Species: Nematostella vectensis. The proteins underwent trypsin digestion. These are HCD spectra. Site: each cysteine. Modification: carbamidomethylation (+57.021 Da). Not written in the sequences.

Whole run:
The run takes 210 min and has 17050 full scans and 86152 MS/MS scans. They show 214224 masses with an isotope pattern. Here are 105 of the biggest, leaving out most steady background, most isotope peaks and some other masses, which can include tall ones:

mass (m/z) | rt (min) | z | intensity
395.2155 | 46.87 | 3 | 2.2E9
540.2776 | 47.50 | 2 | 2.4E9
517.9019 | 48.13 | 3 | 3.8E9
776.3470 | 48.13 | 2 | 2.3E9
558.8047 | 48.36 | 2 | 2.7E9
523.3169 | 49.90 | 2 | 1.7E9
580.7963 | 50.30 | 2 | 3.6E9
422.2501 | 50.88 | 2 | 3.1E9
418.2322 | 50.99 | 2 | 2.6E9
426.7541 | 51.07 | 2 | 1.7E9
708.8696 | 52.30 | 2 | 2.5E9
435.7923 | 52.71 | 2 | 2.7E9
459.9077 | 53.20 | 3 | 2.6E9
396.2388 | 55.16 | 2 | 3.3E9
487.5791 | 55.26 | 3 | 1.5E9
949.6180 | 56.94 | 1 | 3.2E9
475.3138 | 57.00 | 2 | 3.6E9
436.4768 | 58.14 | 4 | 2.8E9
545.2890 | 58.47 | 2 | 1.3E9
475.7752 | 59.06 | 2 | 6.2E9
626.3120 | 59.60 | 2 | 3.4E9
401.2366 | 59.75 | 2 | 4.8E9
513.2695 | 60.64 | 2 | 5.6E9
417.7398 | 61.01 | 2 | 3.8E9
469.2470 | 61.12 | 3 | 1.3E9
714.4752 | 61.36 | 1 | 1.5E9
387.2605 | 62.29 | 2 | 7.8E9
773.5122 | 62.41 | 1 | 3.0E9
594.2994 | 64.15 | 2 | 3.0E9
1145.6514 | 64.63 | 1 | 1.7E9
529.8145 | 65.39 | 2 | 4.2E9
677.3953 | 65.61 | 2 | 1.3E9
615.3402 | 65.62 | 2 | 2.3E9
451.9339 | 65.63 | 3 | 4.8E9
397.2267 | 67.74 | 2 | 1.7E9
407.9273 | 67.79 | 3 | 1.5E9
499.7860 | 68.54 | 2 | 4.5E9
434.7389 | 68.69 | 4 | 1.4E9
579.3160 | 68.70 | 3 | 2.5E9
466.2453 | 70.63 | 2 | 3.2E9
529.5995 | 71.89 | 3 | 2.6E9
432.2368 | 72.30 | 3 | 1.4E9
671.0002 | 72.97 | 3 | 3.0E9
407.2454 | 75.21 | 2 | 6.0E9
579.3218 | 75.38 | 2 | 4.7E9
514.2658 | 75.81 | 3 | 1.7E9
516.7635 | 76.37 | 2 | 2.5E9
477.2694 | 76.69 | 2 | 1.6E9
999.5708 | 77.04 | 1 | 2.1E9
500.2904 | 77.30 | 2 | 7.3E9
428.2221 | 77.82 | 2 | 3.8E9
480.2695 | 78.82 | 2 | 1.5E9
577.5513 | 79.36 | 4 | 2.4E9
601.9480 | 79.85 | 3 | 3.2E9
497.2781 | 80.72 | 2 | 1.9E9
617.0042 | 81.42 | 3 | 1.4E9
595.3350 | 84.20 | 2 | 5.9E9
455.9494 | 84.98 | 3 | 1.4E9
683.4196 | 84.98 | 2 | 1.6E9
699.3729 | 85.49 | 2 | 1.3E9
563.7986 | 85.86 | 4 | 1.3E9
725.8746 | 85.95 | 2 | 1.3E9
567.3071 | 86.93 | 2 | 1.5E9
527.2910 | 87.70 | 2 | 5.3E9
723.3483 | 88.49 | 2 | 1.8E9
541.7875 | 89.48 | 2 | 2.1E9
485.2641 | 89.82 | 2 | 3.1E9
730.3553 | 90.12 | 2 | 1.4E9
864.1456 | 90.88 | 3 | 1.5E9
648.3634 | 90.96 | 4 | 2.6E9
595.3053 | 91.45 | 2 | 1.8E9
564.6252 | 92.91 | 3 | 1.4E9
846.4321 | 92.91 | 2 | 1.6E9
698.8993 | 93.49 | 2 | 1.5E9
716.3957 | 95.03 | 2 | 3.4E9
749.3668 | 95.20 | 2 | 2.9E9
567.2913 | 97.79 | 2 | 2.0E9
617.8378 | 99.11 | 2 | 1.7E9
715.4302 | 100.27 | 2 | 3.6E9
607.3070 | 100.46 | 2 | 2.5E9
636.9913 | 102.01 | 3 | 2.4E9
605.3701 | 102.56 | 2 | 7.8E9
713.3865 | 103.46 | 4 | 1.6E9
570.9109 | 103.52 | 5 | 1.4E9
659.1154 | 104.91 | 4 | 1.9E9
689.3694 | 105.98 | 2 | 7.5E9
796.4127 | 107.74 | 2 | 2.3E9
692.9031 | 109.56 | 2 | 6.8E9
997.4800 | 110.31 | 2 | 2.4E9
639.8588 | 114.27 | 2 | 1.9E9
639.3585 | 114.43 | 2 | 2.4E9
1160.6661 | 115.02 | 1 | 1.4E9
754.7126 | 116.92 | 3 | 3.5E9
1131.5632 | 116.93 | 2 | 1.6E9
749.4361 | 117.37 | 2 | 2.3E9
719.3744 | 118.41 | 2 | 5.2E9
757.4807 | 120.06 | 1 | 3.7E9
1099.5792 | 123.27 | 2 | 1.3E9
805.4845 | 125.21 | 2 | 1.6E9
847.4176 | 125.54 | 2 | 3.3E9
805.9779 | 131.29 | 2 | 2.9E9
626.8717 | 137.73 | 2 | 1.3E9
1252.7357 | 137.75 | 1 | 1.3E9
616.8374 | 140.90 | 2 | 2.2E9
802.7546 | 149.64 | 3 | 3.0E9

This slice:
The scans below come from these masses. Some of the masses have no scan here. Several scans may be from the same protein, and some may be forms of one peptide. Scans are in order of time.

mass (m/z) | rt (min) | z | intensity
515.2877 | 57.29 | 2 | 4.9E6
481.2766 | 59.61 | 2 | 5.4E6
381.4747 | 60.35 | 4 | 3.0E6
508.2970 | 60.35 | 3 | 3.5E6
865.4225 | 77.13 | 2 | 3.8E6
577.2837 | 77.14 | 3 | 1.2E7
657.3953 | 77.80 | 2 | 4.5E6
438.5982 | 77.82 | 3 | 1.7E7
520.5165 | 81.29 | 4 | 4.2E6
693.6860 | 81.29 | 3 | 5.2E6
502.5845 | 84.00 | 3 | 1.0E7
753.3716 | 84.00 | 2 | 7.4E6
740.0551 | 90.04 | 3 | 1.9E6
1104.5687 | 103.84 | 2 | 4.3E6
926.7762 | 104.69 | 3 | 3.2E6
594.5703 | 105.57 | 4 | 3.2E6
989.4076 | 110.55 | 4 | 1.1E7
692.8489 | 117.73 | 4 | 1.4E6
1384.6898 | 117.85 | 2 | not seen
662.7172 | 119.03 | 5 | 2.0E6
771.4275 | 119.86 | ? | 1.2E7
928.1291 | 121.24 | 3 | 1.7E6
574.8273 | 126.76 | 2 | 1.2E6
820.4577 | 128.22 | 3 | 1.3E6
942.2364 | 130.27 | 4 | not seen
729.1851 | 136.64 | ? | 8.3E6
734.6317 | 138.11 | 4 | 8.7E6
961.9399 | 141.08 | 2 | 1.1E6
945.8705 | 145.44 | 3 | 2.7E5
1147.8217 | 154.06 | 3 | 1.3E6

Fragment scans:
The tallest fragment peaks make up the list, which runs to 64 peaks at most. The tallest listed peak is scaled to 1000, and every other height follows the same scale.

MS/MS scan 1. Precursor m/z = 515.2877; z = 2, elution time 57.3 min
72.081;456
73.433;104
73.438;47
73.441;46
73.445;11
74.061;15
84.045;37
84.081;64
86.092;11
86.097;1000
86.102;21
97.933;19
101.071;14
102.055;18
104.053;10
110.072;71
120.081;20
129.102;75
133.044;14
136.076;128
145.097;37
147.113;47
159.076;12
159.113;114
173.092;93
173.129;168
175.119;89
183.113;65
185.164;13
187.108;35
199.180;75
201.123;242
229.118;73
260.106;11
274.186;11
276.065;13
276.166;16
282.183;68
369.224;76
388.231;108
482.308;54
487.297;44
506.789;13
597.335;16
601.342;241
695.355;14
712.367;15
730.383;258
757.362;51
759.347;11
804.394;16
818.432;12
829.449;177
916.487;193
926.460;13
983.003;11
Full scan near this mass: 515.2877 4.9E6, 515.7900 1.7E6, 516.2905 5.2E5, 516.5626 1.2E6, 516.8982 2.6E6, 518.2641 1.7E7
Candidate: ISVENVNVR
How sure: 0.99
Source protein: Cadherin domain-containing protein (NEMVEDRAFT_v1g167342, A7S7D3)
Peak labels: y1 +R = 175.119; y2 +V = 274.186; y3 +N = 388.231; y4 +V = 487.297; y5 +N = 601.342; y6 +E = 730.383; y7 +V = 829.449; y8 +S = 916.487; b2 +IS = 201.123; y6-H2O = 712.367; b2-H2O = 183.113; b3-H2O = 282.183; a2 = 173.129; internal SV-CO = 159.113; internal SV = 187.108; internal VE = 229.118; V immonium = 72.081; E-H2O immonium = 84.045; L/I immonium = 86.097; E immonium = 102.055

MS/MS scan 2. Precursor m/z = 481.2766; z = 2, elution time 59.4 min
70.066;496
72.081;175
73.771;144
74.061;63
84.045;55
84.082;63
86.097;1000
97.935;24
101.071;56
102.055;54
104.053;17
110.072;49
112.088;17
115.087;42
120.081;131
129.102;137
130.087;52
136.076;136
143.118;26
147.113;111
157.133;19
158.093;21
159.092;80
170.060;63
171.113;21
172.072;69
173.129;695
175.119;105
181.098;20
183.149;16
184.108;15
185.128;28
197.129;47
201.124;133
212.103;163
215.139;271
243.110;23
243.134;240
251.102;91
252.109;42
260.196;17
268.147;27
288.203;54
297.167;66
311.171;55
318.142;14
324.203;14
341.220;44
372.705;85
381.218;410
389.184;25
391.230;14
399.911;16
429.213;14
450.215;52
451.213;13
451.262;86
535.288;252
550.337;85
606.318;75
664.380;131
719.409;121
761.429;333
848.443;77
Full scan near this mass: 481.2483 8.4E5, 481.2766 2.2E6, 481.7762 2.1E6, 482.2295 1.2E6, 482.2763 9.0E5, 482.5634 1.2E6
Candidate: TVPNVYIR
How sure: 0.99
Source protein: thioredoxin-disulfide reductase (NADPH) (NEMVEDRAFT_v1g188544, A7SDH7)
Peak labels: y1 +R = 175.119; y2 +I = 288.203; y3 +Y = 451.262; y4 +V = 550.337; y5 +N = 664.380; y6 +P = 761.429; y6²⁺ = 381.218; b2 +TV = 201.124; y1-NH3 = 158.093; y6-NH3²⁺ = 372.705; a1 = 74.061; a2 = 173.129; internal PN-CO = 184.108; internal VP = 197.129; internal PN = 212.103; internal VPN = 311.171; P immonium = 70.066; V immonium = 72.081; L/I immonium = 86.097; R-NH3 immonium = 112.088; Y immonium = 136.076

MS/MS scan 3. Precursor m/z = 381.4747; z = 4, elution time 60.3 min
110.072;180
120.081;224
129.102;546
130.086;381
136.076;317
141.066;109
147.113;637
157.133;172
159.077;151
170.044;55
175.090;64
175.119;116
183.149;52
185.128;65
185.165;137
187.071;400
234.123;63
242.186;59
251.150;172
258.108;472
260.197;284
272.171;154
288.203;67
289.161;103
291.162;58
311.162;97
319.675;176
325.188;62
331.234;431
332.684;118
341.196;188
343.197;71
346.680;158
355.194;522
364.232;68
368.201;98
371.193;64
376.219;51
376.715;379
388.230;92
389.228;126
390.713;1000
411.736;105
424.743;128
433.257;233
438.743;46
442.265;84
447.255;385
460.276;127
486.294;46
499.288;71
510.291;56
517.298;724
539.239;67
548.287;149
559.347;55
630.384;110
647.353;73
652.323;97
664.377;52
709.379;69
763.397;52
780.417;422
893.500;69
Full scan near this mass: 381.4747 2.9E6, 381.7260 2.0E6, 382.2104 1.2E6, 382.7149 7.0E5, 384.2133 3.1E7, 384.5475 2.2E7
Candidate: KLMHQAALLGEALK
How sure: 0.99
Source protein: thioredoxin-disulfide reductase (NADPH) (NEMVEDRAFT_v1g188544, A7SDH7)
Peak labels: y1 +K = 147.113; y2 +L = 260.197; y3 +A = 331.234; y4 +E = 460.276; y5 +G = 517.298; y6 +L = 630.384; b2 +KL = 242.186; b5²⁺ +MHQ = 319.675; b6 +A = 709.379; b6²⁺ = 355.194; b7 +A = 780.417; b7²⁺ = 390.713; b8 +L = 893.500; b8²⁺ = 447.255; y1-H2O = 129.102; y1-NH3 = 130.086; y4-H2O = 442.265; y5-H2O = 499.288; b5-NH3²⁺ = 311.162; b6-NH3²⁺ = 346.680; b7-NH3 = 763.397; b8-NH3²⁺ = 438.743; internal AL-CO = 157.133; internal GE-CO = 159.077; internal AL = 185.128; internal GE = 187.071; internal GEA = 258.108; internal LGEA = 371.193; H immonium = 110.072

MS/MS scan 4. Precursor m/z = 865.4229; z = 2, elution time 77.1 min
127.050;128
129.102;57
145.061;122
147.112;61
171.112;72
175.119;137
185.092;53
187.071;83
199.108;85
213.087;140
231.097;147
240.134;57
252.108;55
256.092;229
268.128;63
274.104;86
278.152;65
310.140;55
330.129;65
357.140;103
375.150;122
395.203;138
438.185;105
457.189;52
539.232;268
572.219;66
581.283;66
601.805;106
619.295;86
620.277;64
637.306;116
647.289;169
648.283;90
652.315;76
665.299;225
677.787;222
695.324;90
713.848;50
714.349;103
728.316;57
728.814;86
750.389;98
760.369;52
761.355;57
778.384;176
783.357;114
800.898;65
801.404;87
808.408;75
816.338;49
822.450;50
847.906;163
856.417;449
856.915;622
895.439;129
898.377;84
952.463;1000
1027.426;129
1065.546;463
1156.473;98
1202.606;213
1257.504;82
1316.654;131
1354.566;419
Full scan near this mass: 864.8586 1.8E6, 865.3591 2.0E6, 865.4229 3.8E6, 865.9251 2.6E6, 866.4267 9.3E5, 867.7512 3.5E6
Candidate: EGVQNHIGSLNWGYR
How sure: 0.99
Source protein: thioredoxin-disulfide reductase (NADPH) (NEMVEDRAFT_v1g188544, A7SDH7)
Peak labels: y1 +R = 175.119; y3 +GY = 395.203; y4 +W = 581.283; y5 +N = 695.324; y6 +L = 808.408; y7 +S = 895.439; y8 +G = 952.463; y9 +I = 1065.546; y10 +H = 1202.606; y10²⁺ = 601.805; y11 +N = 1316.654; y14²⁺ +GVQ = 800.898; b2 +EG = 187.071; b6 = 665.299; b7 +I = 778.384; y12-H2O²⁺ = 713.848; y12-NH3²⁺ = 714.349; b3-H2O = 268.128; b6-H2O = 647.289; b7-H2O = 760.369; b7-NH3 = 761.355; a6 = 637.306; a7 = 750.389; parent-H2O²⁺ = 856.417; parent-NH3²⁺ = 856.915; internal GS-H2O = 127.050; internal GS = 145.061; internal IG = 171.112; internal NH = 252.108; y14²⁺+i = 801.404

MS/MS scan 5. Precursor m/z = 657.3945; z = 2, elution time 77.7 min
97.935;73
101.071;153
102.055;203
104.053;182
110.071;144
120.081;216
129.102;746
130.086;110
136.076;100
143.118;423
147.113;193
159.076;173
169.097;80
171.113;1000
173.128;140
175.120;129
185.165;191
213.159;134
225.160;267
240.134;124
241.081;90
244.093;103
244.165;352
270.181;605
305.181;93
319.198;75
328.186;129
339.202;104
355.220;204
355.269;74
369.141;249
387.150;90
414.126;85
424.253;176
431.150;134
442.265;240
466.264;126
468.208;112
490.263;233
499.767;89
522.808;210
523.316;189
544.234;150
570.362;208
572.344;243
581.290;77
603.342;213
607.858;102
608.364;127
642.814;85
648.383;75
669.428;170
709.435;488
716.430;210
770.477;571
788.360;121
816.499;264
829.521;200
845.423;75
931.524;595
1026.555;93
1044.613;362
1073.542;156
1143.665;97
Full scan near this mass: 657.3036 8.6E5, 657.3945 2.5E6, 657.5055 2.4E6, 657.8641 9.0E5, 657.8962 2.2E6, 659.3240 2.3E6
Candidate: VAVLDFVKPTPK
How sure: 0.99
Source protein: thioredoxin-disulfide reductase (NADPH) (NEMVEDRAFT_v1g188544, A7SDH7)
Peak labels: y1 +K = 147.113; y2 +P = 244.165; y4 +PT = 442.265; y5 +K = 570.362; y6 +V = 669.428; y7 +F = 816.499; y8 +D = 931.524; y8²⁺ = 466.264; y9 +L = 1044.613; y9²⁺ = 522.808; y10²⁺ +V = 572.344; y11²⁺ +A = 607.858; b2 +VA = 171.113; b3 +V = 270.181; y1-H2O = 129.102; y1-NH3 = 130.086; y3-NH3 = 328.186; y4-H2O = 424.253; a2 = 143.118; parent-H2O²⁺ = 648.383; internal VL-CO = 185.165; internal VL = 213.159; internal DFVK = 490.263; F immonium = 120.081; y11²⁺+i = 608.364

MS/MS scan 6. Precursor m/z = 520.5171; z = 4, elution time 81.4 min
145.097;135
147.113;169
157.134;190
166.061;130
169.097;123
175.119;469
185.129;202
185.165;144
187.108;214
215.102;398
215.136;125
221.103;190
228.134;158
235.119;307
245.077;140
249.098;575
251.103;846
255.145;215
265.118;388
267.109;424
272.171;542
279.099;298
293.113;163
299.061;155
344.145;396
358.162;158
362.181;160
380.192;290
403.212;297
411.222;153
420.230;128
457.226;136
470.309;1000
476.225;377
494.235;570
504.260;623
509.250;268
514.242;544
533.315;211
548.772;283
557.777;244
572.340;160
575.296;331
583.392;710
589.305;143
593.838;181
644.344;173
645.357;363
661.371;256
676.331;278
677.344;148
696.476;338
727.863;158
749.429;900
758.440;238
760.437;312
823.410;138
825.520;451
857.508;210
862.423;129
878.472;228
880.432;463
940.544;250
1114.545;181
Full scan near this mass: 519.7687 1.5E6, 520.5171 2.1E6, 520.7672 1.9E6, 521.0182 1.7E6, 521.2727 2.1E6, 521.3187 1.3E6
Candidate: EHINIGTSLPHGFTATMPR
How sure: 0.99
Source protein: Cadherin domain-containing protein (NEMVEDRAFT_v1g167342, A7S7D3)
Peak labels: y1 +R = 175.119; y2 +P = 272.171; y3 +M = 403.212; y4 +T = 504.260; y5 +A = 575.296; y7 +FT = 823.410; y8 +G = 880.432; y9²⁺ +H = 509.250; y10 +P = 1114.545; y10²⁺ = 557.777; b2 +EH = 267.109; b3 +I = 380.192; b4 +N = 494.235; y2-NH3 = 255.145; y8-H2O = 862.423; y10-H2O²⁺ = 548.772; y14-H2O²⁺ = 727.863; b2-H2O = 249.098; b3-H2O = 362.181; b4-H2O = 476.225; b5-H2O = 589.305

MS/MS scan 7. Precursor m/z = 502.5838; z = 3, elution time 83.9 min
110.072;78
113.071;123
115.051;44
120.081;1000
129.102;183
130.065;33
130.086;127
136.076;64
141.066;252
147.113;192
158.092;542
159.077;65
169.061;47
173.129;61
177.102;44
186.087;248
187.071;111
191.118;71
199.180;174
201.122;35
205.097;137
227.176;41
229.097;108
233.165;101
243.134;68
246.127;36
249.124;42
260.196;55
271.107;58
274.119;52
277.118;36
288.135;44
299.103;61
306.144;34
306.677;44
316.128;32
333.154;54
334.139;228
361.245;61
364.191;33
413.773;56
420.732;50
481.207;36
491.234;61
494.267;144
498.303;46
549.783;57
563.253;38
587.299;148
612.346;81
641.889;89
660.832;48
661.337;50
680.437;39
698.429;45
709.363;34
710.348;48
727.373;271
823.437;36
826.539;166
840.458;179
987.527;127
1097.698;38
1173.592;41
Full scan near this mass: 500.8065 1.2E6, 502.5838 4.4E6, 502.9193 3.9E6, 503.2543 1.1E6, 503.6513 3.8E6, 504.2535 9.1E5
Candidate: NAFGEFIDNHTIK
How sure: 0.99
Source protein: thioredoxin-disulfide reductase (NADPH) (NEMVEDRAFT_v1g188544, A7SDH7)
Peak labels: y1 +K = 147.113; y2 +I = 260.196; y3 +T = 361.245; y4 +H = 498.303; y5 +N = 612.346; y5²⁺ = 306.677; y6 +D = 727.373; y6²⁺ = 364.191; y7 +I = 840.458; y7²⁺ = 420.732; y8 +F = 987.527; y8²⁺ = 494.267; y10 +GE = 1173.592; y10²⁺ = 587.299; y11²⁺ +F = 660.832; b2 +NA = 186.087; b3 +F = 333.154; y1-H2O = 129.102; y1-NH3 = 130.086; y6-H2O = 709.363; y6-NH3 = 710.348; y7-NH3 = 823.437; y9-H2O²⁺ = 549.783; b2-NH3 = 169.061; b3-NH3 = 316.128; a2 = 158.092; internal GE-CO = 159.077; internal FG-CO = 177.102; internal GE = 187.071; internal FG = 205.097; internal EF-CO = 249.124; internal EF = 277.118; internal FGE = 334.139; internal FGEF = 481.207; H immonium = 110.072; F immonium = 120.081; y11²⁺+i = 661.337

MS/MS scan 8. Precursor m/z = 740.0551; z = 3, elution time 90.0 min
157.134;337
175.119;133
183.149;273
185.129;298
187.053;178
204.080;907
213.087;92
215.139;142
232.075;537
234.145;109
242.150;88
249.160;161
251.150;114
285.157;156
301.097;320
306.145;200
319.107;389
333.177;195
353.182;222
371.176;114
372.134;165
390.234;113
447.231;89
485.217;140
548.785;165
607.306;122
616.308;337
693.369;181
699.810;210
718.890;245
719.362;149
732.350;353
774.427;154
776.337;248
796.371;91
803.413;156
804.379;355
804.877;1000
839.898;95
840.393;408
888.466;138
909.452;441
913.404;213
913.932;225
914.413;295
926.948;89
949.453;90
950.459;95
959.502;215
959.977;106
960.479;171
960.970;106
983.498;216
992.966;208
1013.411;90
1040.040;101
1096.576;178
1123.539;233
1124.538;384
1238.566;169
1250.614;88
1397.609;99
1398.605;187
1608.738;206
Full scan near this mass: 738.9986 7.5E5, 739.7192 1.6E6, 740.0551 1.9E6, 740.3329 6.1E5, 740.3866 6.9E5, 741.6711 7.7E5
Candidate: AIITPDLELNECSKEIGVSK via the M+2 peak
How sure: 0.90
Source protein: Cadherin domain-containing protein (NEMVEDRAFT_v1g167342, A7S7D3)
Peak labels: y2 +SK = 234.145; y4 +GV = 390.234; y11 = 1250.614; y14²⁺ +LEL = 803.413; y16²⁺ +PD = 909.452; y17²⁺ +T = 959.977; b2 +AI = 185.129; b18-NH3²⁺ = 983.498; a2 = 157.134; y17²⁺+i = 960.479

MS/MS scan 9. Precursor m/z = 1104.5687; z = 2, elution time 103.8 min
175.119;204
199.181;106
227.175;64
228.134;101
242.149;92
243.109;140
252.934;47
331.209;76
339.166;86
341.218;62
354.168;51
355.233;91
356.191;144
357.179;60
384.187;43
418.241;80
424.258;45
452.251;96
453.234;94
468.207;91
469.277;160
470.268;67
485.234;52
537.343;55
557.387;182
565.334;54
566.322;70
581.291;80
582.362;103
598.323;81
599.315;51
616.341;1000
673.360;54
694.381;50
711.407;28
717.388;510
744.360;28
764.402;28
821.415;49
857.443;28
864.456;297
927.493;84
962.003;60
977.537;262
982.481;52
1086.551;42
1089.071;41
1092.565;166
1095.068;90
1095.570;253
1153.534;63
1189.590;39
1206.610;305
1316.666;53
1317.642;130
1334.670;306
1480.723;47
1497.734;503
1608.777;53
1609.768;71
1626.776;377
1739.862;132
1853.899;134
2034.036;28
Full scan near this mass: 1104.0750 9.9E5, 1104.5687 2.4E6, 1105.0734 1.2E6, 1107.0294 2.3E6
Candidate: ILQNLEYQNDLFTPTSGVR
How sure: 0.99
Source protein: Cadherin domain-containing protein (NEMVEDRAFT_v1g167342, A7S7D3)
Peak labels: y1 +R = 175.119; y3 +GV = 331.209; y4 +S = 418.241; y6 +PT = 616.341; y7 +T = 717.388; y8 +F = 864.456; y9 +L = 977.537; y10 +D = 1092.565; y11 +N = 1206.610; y12 +Q = 1334.670; y13 +Y = 1497.734; y14 +E = 1626.776; y15 +L = 1739.862; y16 +N = 1853.899; b2 +IL = 227.175; b3 +Q = 355.233; b4 +N = 469.277; b5 +L = 582.362; b6 +E = 711.407; y6-NH3 = 599.315; y11-NH3 = 1189.590; y12-H2O = 1316.666; y12-NH3 = 1317.642; y14-H2O = 1608.777; y17-H2O²⁺ = 982.481; b4-NH3 = 452.251; b5-NH3 = 565.334; b6-NH3 = 694.381; b7-NH3 = 857.443; a2 = 199.181; parent-H2O²⁺ = 1095.570; internal NL = 228.134; internal LQ = 242.149; internal QN = 243.109; internal NLE-H2O = 339.166; internal LQN = 356.191; internal NLE = 357.179; internal QNLE = 485.234; y14-H2O+i = 1609.768

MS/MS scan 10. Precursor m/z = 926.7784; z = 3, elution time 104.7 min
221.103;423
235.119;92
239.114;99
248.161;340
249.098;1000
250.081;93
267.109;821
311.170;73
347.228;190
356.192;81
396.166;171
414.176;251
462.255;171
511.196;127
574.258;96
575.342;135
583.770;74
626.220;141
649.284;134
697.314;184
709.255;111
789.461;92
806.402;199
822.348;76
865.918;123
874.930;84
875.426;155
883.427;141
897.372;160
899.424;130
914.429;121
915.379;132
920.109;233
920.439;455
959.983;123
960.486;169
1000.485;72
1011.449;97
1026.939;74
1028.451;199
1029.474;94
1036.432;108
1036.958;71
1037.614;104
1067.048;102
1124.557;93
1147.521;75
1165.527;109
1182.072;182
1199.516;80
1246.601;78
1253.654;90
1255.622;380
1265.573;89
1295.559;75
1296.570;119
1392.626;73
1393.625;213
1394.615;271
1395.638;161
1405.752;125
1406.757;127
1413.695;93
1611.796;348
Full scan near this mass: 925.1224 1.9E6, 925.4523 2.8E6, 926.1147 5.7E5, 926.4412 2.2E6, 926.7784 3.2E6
Candidate: EHFDDTIGIHPTCSETFTLLDVTK via the M+2 peak
How sure: 0.99
Source protein: thioredoxin-disulfide reductase (NADPH) (NEMVEDRAFT_v1g188544, A7SDH7)
Peak labels: y2 +TK = 248.161; y3 +V = 347.228; y4 +D = 462.255; y5 +L = 575.342; y7 +TL = 789.461; y11 = 1253.654; y12 +C = 1413.695; y14 +PT = 1611.796; y14²⁺ = 806.402; y15²⁺ +H = 874.930; y17²⁺ +GI = 959.983; y19²⁺ +TI = 1067.048; y20²⁺ +D = 1124.557; y21²⁺ +D = 1182.072; y22²⁺ +F = 1255.622; b2 +EH = 267.109; b3 +F = 414.176; b8 = 915.379; b10 +IH = 1165.527; y15-H2O²⁺ = 865.918; y22-H2O²⁺ = 1246.601; b2-H2O = 249.098; b3-H2O = 396.166; b4-H2O = 511.196; b5-H2O = 626.220; b8-H2O = 897.372; b10-H2O = 1147.521; b10-H2O²⁺ = 574.258; a2 = 239.114; parent-H2O³⁺ = 920.109; parent-NH3³⁺ = 920.439; internal HP = 235.119; y15²⁺+i = 875.426; y17²⁺+i = 960.486

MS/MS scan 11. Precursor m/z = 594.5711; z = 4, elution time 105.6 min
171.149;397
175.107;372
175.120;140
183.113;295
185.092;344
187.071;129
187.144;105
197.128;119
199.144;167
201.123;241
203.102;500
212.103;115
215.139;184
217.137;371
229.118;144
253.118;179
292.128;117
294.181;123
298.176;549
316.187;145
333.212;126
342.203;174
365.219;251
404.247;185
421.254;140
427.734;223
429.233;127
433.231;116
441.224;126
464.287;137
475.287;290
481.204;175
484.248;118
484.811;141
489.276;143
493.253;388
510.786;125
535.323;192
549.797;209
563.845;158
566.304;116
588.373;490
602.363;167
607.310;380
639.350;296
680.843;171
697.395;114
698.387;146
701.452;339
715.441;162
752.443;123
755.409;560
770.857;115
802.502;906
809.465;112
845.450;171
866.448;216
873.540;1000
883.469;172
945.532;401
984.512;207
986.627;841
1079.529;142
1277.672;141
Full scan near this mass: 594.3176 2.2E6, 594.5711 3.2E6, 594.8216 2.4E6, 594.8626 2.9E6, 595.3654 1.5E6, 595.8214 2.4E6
Candidate: VVGFHVLGPNAGEITQGYAVAFK via the M+1 peak
How sure: 0.99
Source protein: thioredoxin-disulfide reductase (NADPH) (NEMVEDRAFT_v1g188544, A7SDH7)
Peak labels: y2 +FK = 294.181; y3 +A = 365.219; y3²⁺ = 183.113; y4 +V = 464.287; y5 +A = 535.323; y6 +Y = 698.387; y7 +G = 755.409; y8 +Q = 883.469; y9 +T = 984.512; b2 +VV = 199.144; b7 = 752.443; b8 +G = 809.465; b10²⁺ +PN = 510.786; b13 +AGE = 1277.672; y8-NH3 = 866.448; y9-NH3²⁺ = 484.248; b12-NH3²⁺ = 566.304; a2 = 171.149; internal GYA = 292.128; internal VGFH = 441.224

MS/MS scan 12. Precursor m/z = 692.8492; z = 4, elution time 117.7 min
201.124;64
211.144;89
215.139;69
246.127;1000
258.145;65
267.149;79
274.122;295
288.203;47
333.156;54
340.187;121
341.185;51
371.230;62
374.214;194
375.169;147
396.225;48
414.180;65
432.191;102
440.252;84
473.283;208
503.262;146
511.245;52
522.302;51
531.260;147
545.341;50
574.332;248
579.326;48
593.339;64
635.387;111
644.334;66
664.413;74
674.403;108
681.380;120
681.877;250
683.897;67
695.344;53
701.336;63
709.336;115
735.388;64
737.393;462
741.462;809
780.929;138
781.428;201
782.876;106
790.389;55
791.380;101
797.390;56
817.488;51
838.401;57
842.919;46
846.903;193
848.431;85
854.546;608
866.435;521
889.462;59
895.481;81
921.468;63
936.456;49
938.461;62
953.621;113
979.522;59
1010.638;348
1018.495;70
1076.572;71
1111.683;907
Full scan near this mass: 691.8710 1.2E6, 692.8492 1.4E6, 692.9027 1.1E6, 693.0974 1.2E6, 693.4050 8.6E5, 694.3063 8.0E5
Candidate: FGQENVEVYHTLFQPLEYTVAQR
How sure: 0.90
Source protein: thioredoxin-disulfide reductase (NADPH) (NEMVEDRAFT_v1g188544, A7SDH7)
Peak labels: y3 +AQR = 374.214; y4 +V = 473.283; y5 +T = 574.332; y6 +Y = 737.393; y7 +E = 866.435; y8 +L = 979.522; y9 +P = 1076.572; b3 +FGQ = 333.156; b12²⁺ = 709.336; b13²⁺ +F = 782.876; b14²⁺ +Q = 846.903; y7-H2O = 848.431; internal PLE = 340.187
Probable second peptide in the scan: CITGVLPTLAALR (2+, m/z 692.90): b2 = 274.122; y2 = 288.203; b3 = 375.169; b4 = 432.191; b5 = 531.260; y7 = 741.462; y8 = 854.546; y10 = 1010.638; y11 = 1111.683

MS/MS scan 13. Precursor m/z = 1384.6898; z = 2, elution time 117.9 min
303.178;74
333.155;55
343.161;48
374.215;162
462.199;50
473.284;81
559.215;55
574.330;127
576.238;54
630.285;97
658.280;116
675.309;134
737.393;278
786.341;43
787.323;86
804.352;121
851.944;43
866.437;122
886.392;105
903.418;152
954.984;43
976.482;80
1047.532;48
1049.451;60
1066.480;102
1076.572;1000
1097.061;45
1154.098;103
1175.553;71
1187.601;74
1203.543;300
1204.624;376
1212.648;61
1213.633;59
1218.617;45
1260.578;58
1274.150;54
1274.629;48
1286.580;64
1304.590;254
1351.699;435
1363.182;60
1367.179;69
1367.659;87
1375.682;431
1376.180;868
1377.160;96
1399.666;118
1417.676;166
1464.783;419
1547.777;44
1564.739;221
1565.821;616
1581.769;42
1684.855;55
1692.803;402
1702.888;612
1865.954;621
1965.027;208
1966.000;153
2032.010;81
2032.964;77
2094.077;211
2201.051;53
Same neutral mass as scan 12, at another charge and at about the same time. Recurring here: scan 12's b3, y3, y4, y5, y6, y7 and y9.
Candidate: FGQENVEVYHTLFQPLEYTVAQR
How sure: 0.99
Source protein: thioredoxin-disulfide reductase (NADPH) (NEMVEDRAFT_v1g188544, A7SDH7)
Peak labels: y2 +QR = 303.178; y3 +A = 374.215; y4 +V = 473.284; y5 +T = 574.330; y6 +Y = 737.393; y7 +E = 866.437; y9 +PL = 1076.572; y10 +Q = 1204.624; y11 +F = 1351.699; y12 +L = 1464.783; y13 +T = 1565.821; y14 +H = 1702.888; y14²⁺ = 851.944; y15 +Y = 1865.954; y16 +V = 1965.027; y17 +E = 2094.077; y17²⁺ = 1047.532; y18²⁺ +V = 1097.061; y19²⁺ +N = 1154.098; y20²⁺ +E = 1218.617; b3 +FGQ = 333.155; b4 +E = 462.199; b5 +N = 576.238; b6 +V = 675.309; b7 +E = 804.352; b8 +V = 903.418; b9 +Y = 1066.480; b10 +H = 1203.543; b11 +T = 1304.590; b12 +L = 1417.676; b13 +F = 1564.739; b14 +Q = 1692.803; y10-NH3 = 1187.601; b5-NH3 = 559.215; b6-NH3 = 658.280; b7-H2O = 786.341; b7-NH3 = 787.323; b8-NH3 = 886.392; b9-NH3 = 1049.451; b11-H2O = 1286.580; b12-H2O = 1399.666; a10 = 1175.553; parent-H2O²⁺ = 1375.682; parent-NH3²⁺ = 1376.180; internal ENV = 343.161

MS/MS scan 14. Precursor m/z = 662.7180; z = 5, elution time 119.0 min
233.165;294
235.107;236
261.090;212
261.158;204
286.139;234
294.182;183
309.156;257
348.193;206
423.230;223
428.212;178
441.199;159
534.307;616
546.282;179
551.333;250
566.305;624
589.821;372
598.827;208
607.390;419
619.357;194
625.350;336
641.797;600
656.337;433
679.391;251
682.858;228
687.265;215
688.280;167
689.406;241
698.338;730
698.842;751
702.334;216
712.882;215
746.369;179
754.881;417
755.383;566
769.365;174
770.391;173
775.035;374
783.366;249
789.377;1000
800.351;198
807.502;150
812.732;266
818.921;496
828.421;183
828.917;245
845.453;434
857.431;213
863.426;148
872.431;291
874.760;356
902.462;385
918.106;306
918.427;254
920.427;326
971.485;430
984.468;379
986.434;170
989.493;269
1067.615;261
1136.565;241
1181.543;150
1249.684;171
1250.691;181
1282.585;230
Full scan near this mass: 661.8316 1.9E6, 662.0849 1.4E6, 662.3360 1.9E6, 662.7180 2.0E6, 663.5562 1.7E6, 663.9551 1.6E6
Candidate: GVEAAMEWLFAHSEDPDIDEPYKLPQGHK
How sure: 0.99
Source protein: UBA domain-containing protein (NEMVEDRAFT_v1g210690, A7SDP9)
Peak labels: y5 = 566.305; y6 +L = 679.391; y9 +PYK = 1067.615; y9²⁺ = 534.307; y10²⁺ +E = 598.827; y11²⁺ +D = 656.337; y12²⁺ +I = 712.882; y13²⁺ +D = 770.391; y14²⁺ +P = 818.921; y14³⁺ = 546.282; y17²⁺ +SED = 984.468; y18³⁺ +H = 702.334; y20³⁺ +FA = 775.035; y21³⁺ +L = 812.732; y22³⁺ +W = 874.760; b3 +GVE = 286.139; b5 +AA = 428.212; y10-H2O²⁺ = 589.821; internal DPDI = 441.199

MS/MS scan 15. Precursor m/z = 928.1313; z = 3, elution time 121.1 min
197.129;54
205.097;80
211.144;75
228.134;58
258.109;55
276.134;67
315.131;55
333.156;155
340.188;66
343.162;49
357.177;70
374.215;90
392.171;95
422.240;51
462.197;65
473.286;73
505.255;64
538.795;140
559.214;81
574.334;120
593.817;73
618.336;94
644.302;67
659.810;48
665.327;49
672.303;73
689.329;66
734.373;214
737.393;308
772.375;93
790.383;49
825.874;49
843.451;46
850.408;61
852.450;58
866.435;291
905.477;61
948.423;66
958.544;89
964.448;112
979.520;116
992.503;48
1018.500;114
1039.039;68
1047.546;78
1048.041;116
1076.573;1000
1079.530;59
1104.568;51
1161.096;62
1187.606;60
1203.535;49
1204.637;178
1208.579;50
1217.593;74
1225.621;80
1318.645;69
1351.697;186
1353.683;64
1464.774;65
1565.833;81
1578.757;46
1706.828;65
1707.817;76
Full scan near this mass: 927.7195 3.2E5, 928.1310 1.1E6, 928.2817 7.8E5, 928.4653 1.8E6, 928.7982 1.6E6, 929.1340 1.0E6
Candidate: unidentified

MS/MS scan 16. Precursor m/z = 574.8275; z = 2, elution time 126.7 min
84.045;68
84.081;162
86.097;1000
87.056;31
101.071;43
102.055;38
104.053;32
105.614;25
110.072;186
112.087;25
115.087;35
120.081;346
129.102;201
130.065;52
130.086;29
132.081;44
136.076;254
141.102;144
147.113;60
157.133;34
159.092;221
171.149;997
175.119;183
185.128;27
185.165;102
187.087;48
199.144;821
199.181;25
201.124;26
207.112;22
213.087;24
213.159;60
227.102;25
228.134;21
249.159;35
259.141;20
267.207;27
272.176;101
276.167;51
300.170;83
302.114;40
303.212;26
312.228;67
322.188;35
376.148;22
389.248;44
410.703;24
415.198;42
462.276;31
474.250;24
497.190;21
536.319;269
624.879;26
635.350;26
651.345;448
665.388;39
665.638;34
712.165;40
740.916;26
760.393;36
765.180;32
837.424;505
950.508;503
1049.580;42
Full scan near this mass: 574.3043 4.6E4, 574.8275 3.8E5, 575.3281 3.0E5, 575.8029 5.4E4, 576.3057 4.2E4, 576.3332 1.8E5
Candidate: VVLWDFLTR
How sure: 0.99
Source protein: Retinoblastoma-binding protein 5 (NEMVEDRAFT_v1g31888, A7RYD1)
Peak labels: y1 +R = 175.119; y2 +T = 276.167; y3 +L = 389.248; y4 +F = 536.319; y5 +D = 651.345; y6 +W = 837.424; y7 +L = 950.508; y8 +V = 1049.580; b2 +VV = 199.144; b3 +L = 312.228; y2-NH3 = 259.141; y6-NH3²⁺ = 410.703; a2 = 171.149; internal VL-CO = 185.165; internal VL = 213.159; internal LW-CO = 272.176; internal LW = 300.170; internal WD = 302.114; internal LWD = 415.198; L/I immonium = 86.097; R-NH3 immonium = 112.087; F immonium = 120.081; W immonium = 159.092

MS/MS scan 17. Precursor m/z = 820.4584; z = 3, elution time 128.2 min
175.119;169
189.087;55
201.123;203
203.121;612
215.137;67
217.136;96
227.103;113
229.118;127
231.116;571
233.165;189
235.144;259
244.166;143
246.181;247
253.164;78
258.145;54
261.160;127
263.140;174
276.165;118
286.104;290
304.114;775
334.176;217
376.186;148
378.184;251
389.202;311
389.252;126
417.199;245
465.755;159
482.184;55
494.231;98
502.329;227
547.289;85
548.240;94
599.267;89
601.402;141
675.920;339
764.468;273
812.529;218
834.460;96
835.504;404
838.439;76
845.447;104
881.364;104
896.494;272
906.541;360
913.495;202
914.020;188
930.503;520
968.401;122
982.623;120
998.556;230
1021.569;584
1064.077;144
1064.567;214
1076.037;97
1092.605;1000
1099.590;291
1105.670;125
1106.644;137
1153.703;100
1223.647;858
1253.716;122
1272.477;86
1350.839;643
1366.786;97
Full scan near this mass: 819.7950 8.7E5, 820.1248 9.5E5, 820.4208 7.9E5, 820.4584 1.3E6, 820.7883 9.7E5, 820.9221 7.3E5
Candidate: SVFLQAHIPLFLYPFLHTTSK
How sure: 0.90
Source protein: CCR4-NOT transcription complex subunit 9 (NEMVEDRAFT_v1g173618, A7SRS9)
Peak labels: y8 = 930.503; y8²⁺ = 465.755; y9²⁺ +Y = 547.289; b3 +SVF = 334.176; b8 = 896.494; b10 +PL = 1106.644; b11 +F = 1253.716; b12 +L = 1366.786

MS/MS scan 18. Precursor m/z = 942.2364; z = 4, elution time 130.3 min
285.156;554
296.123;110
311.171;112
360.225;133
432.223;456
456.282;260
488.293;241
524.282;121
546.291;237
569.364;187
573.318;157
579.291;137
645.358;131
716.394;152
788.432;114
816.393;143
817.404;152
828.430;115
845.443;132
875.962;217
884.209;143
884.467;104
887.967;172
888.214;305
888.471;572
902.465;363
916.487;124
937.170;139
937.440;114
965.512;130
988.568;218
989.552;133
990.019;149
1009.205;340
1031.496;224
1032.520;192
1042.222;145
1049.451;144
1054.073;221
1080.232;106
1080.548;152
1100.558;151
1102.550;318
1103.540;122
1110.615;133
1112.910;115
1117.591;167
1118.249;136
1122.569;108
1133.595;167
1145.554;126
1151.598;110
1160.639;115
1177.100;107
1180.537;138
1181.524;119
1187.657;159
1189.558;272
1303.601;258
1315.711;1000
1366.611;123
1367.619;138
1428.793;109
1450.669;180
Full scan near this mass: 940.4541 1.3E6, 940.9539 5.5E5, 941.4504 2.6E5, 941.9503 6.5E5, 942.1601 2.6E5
Candidate: ESPVNNVMFLDEAVIKVEPALSQHESLNFPVGVR via the M+1 peak
How sure: 0.45
Runners-up: ESPVNN[Deamidated]VMFLDEAVIKVEPALSQHESLNFPVGVR - 0.20; ESPVN[Deamidated]NVMFLDEAVIKVEPALSQHESLNFPVGVR - 0.20
Source protein: Cadherin domain-containing protein (NEMVEDRAFT_v1g167342, A7S7D3)
Peak labels (first sequence): y7 = 788.432; y9 +SL = 988.568; y10 +E = 1117.591; y16²⁺ = 875.962; y18²⁺ +VE = 990.019; y19²⁺ +K = 1054.073; y20²⁺ +I = 1110.615; y25³⁺ = 916.487; y26³⁺ +F = 965.512; y27³⁺ +M = 1009.205; y28³⁺ +V = 1042.222; y29³⁺ +N = 1080.232; y30³⁺ +N = 1118.249; y32⁴⁺ +PV = 887.967; y10-NH3 = 1100.558; b3-H2O = 296.123; y32⁴⁺+i = 888.214; y32⁴⁺+2i = 888.471

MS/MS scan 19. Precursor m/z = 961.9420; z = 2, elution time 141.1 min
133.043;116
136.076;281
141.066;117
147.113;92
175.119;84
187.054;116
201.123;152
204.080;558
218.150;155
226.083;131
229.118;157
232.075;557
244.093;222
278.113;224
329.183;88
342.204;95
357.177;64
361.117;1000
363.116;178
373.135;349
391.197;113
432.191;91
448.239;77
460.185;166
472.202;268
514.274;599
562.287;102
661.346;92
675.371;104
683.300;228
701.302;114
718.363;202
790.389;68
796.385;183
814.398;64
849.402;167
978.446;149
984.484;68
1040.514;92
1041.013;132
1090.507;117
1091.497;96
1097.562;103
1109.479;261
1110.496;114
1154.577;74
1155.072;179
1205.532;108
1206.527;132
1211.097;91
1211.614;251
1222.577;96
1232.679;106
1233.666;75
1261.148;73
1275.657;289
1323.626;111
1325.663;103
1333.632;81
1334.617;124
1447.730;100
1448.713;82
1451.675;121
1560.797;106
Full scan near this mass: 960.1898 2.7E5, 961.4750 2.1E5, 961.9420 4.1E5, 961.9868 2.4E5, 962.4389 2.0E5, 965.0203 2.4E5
Candidate: [Acetyl]-SNEVQTLMEMGFPQNR
How sure: 0.99
Source protein: UBA domain-containing protein (NEMVEDRAFT_v1g210690, A7SDP9)
Peak labels: y1 +R = 175.119; y4 +PQN = 514.274; y5 +F = 661.346; y6 +G = 718.363; y7 +M = 849.402; y8 +E = 978.446; y9 +M = 1109.479; y10 +L = 1222.577; y11 +T = 1323.626; y12 +Q = 1451.675; b2 +[Acetyl]-SN = 244.093; b3 +E = 373.135; b4 +V = 472.202; b6 +QT = 701.302; b7 +L = 814.398; b10 +MEM = 1205.532; b2-H2O = 226.083; b6-H2O = 683.300; b7-H2O = 796.385; internal VQT = 329.183; internal EVQ = 357.177; b10+i = 1206.527

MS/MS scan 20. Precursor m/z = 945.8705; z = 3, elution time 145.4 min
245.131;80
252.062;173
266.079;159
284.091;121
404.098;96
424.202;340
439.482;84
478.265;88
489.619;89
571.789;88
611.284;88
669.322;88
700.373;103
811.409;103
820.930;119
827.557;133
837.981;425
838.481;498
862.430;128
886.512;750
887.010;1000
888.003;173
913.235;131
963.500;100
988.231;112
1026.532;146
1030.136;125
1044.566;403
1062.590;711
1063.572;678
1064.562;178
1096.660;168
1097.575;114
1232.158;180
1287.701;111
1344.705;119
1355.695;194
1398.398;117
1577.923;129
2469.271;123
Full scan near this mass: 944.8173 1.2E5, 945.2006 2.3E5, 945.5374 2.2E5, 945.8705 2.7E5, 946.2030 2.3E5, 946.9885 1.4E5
Candidate: LGPNLVMHTVPPPASGAVMHLLLDILK via the M+2 peak
How sure: 0.60
Source protein: Gamma-glutamyltransferase (NEMVEDRAFT_v1g202733, A7RVG4), if the peptide is right
Peak labels: y7 = 827.557; y15 = 1577.923; y16²⁺ +P = 837.981; y17²⁺ +P = 886.512; b9 = 963.500; b10 +V = 1062.590; b25²⁺ = 1287.701; b5-NH3 = 478.265; b10-H2O = 1044.566; y16²⁺+i = 838.481; y17²⁺+i = 887.010

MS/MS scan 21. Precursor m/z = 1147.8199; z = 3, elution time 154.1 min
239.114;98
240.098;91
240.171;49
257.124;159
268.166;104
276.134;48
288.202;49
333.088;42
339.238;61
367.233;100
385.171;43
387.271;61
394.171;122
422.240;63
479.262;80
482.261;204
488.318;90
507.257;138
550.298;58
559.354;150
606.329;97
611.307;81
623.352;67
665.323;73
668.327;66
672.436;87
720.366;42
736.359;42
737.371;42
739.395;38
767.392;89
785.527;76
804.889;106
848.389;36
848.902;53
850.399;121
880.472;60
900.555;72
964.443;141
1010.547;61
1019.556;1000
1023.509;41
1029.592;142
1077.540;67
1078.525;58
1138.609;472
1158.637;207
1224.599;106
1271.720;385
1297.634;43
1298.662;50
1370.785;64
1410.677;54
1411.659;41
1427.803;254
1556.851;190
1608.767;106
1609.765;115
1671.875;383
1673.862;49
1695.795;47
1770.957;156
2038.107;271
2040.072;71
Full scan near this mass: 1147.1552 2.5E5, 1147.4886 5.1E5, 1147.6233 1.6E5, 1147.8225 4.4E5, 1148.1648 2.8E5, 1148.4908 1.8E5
Candidate: not identified
Some peaks fit a peptide that may have been co-isolated: QQPGLVDEGVLEEDIIATVLR (2+, m/z 1147.62): b2 = 257.124; y2 = 288.202; y3 = 387.271; y4 = 488.318; y5 = 559.354; b6 = 623.352; y6 = 672.436; y7 = 785.527; y8 = 900.555; b10 = 1023.509; y9 = 1029.592; y10 = 1158.637; y11 = 1271.720; y12 = 1370.785; y13 = 1427.803; y14 = 1556.851; y15 = 1671.875; y16 = 1770.957; y19 = 2038.107

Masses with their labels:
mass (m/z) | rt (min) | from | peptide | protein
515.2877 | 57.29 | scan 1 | ISVENVNVR | Cadherin domain-containing protein (A7S7D3)
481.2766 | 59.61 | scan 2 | TVPNVYIR | thioredoxin-disulfide reductase (NADPH) (A7SDH7)
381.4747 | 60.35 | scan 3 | KLMHQAALLGEALK | thioredoxin-disulfide reductase (NADPH) (A7SDH7)
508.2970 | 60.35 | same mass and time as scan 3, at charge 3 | KLMHQAALLGEALK | thioredoxin-disulfide reductase (NADPH) (A7SDH7)
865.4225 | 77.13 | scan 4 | EGVQNHIGSLNWGYR | thioredoxin-disulfide reductase (NADPH) (A7SDH7)
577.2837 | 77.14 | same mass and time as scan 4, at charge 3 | EGVQNHIGSLNWGYR | thioredoxin-disulfide reductase (NADPH) (A7SDH7)
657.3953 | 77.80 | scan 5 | VAVLDFVKPTPK | thioredoxin-disulfide reductase (NADPH) (A7SDH7)
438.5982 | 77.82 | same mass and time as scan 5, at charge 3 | VAVLDFVKPTPK | thioredoxin-disulfide reductase (NADPH) (A7SDH7)
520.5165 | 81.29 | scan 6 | EHINIGTSLPHGFTATMPR | Cadherin domain-containing protein (A7S7D3)
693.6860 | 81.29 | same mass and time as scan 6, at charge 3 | EHINIGTSLPHGFTATMPR | Cadherin domain-containing protein (A7S7D3)
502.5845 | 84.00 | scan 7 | NAFGEFIDNHTIK | thioredoxin-disulfide reductase (NADPH) (A7SDH7)
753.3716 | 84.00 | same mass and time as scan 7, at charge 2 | NAFGEFIDNHTIK | thioredoxin-disulfide reductase (NADPH) (A7SDH7)
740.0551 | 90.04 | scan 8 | AIITPDLELNECSKEIGVSK via the M+2 peak | Cadherin domain-containing protein (A7S7D3)
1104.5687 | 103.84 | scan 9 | ILQNLEYQNDLFTPTSGVR | Cadherin domain-containing protein (A7S7D3)
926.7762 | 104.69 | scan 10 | EHFDDTIGIHPTCSETFTLLDVTK via the M+2 peak | thioredoxin-disulfide reductase (NADPH) (A7SDH7)
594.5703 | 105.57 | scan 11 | VVGFHVLGPNAGEITQGYAVAFK via the M+1 peak | thioredoxin-disulfide reductase (NADPH) (A7SDH7)
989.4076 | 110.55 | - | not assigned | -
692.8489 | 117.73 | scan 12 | FGQENVEVYHTLFQPLEYTVAQR | thioredoxin-disulfide reductase (NADPH) (A7SDH7)
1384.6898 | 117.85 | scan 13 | FGQENVEVYHTLFQPLEYTVAQR | thioredoxin-disulfide reductase (NADPH) (A7SDH7)
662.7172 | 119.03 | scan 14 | GVEAAMEWLFAHSEDPDIDEPYKLPQGHK | UBA domain-containing protein (A7SDP9)
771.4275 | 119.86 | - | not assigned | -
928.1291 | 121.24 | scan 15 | not assigned | -
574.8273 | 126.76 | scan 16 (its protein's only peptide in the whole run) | VVLWDFLTR | Retinoblastoma-binding protein 5 (A7RYD1) (rests on one peptide)
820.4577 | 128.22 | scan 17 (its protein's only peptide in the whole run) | SVFLQAHIPLFLYPFLHTTSK | CCR4-NOT transcription complex subunit 9 (A7SRS9) (rests on one peptide)
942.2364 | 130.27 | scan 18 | ESPVNNVMFLDEAVIKVEPALSQHESLNFPVGVR via the M+1 peak (modification uncertain) | Cadherin domain-containing protein (A7S7D3)
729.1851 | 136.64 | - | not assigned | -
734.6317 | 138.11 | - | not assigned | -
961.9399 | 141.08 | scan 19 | [Acetyl]-SNEVQTLMEMGFPQNR | UBA domain-containing protein (A7SDP9)
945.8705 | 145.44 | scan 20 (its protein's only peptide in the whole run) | LGPNLVMHTVPPPASGAVMHLLLDILK via the M+2 peak (uncertain) | Gamma-glutamyltransferase (A7RVG4), if the peptide is right (rests on one peptide)
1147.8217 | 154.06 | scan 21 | not assigned | -

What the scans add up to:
- Scans 1, 6, 8, 9 and 18: 5 peptides of Cadherin domain-containing protein (NEMVEDRAFT_v1g167342, A7S7D3). These scans cover residues 323-331, 360-379, 634-652, 670-688 and 756-789 of its 1003 residues.
- Scans 2, 3, 4, 5, 7, 10, 11, 12 and 13: 8 peptides of thioredoxin-disulfide reductase (NADPH) (NEMVEDRAFT_v1g188544, A7SDH7). These scans cover residues 71-78, 135-146, 165-178, 200-214, 226-238, 490-512, 531-553 and 559-582 of its 593 residues.
- Scans 14 and 19: 2 peptides of UBA domain-containing protein (NEMVEDRAFT_v1g210690, A7SDP9). These scans cover residues 2-17 and 29-57 of its 303 residues.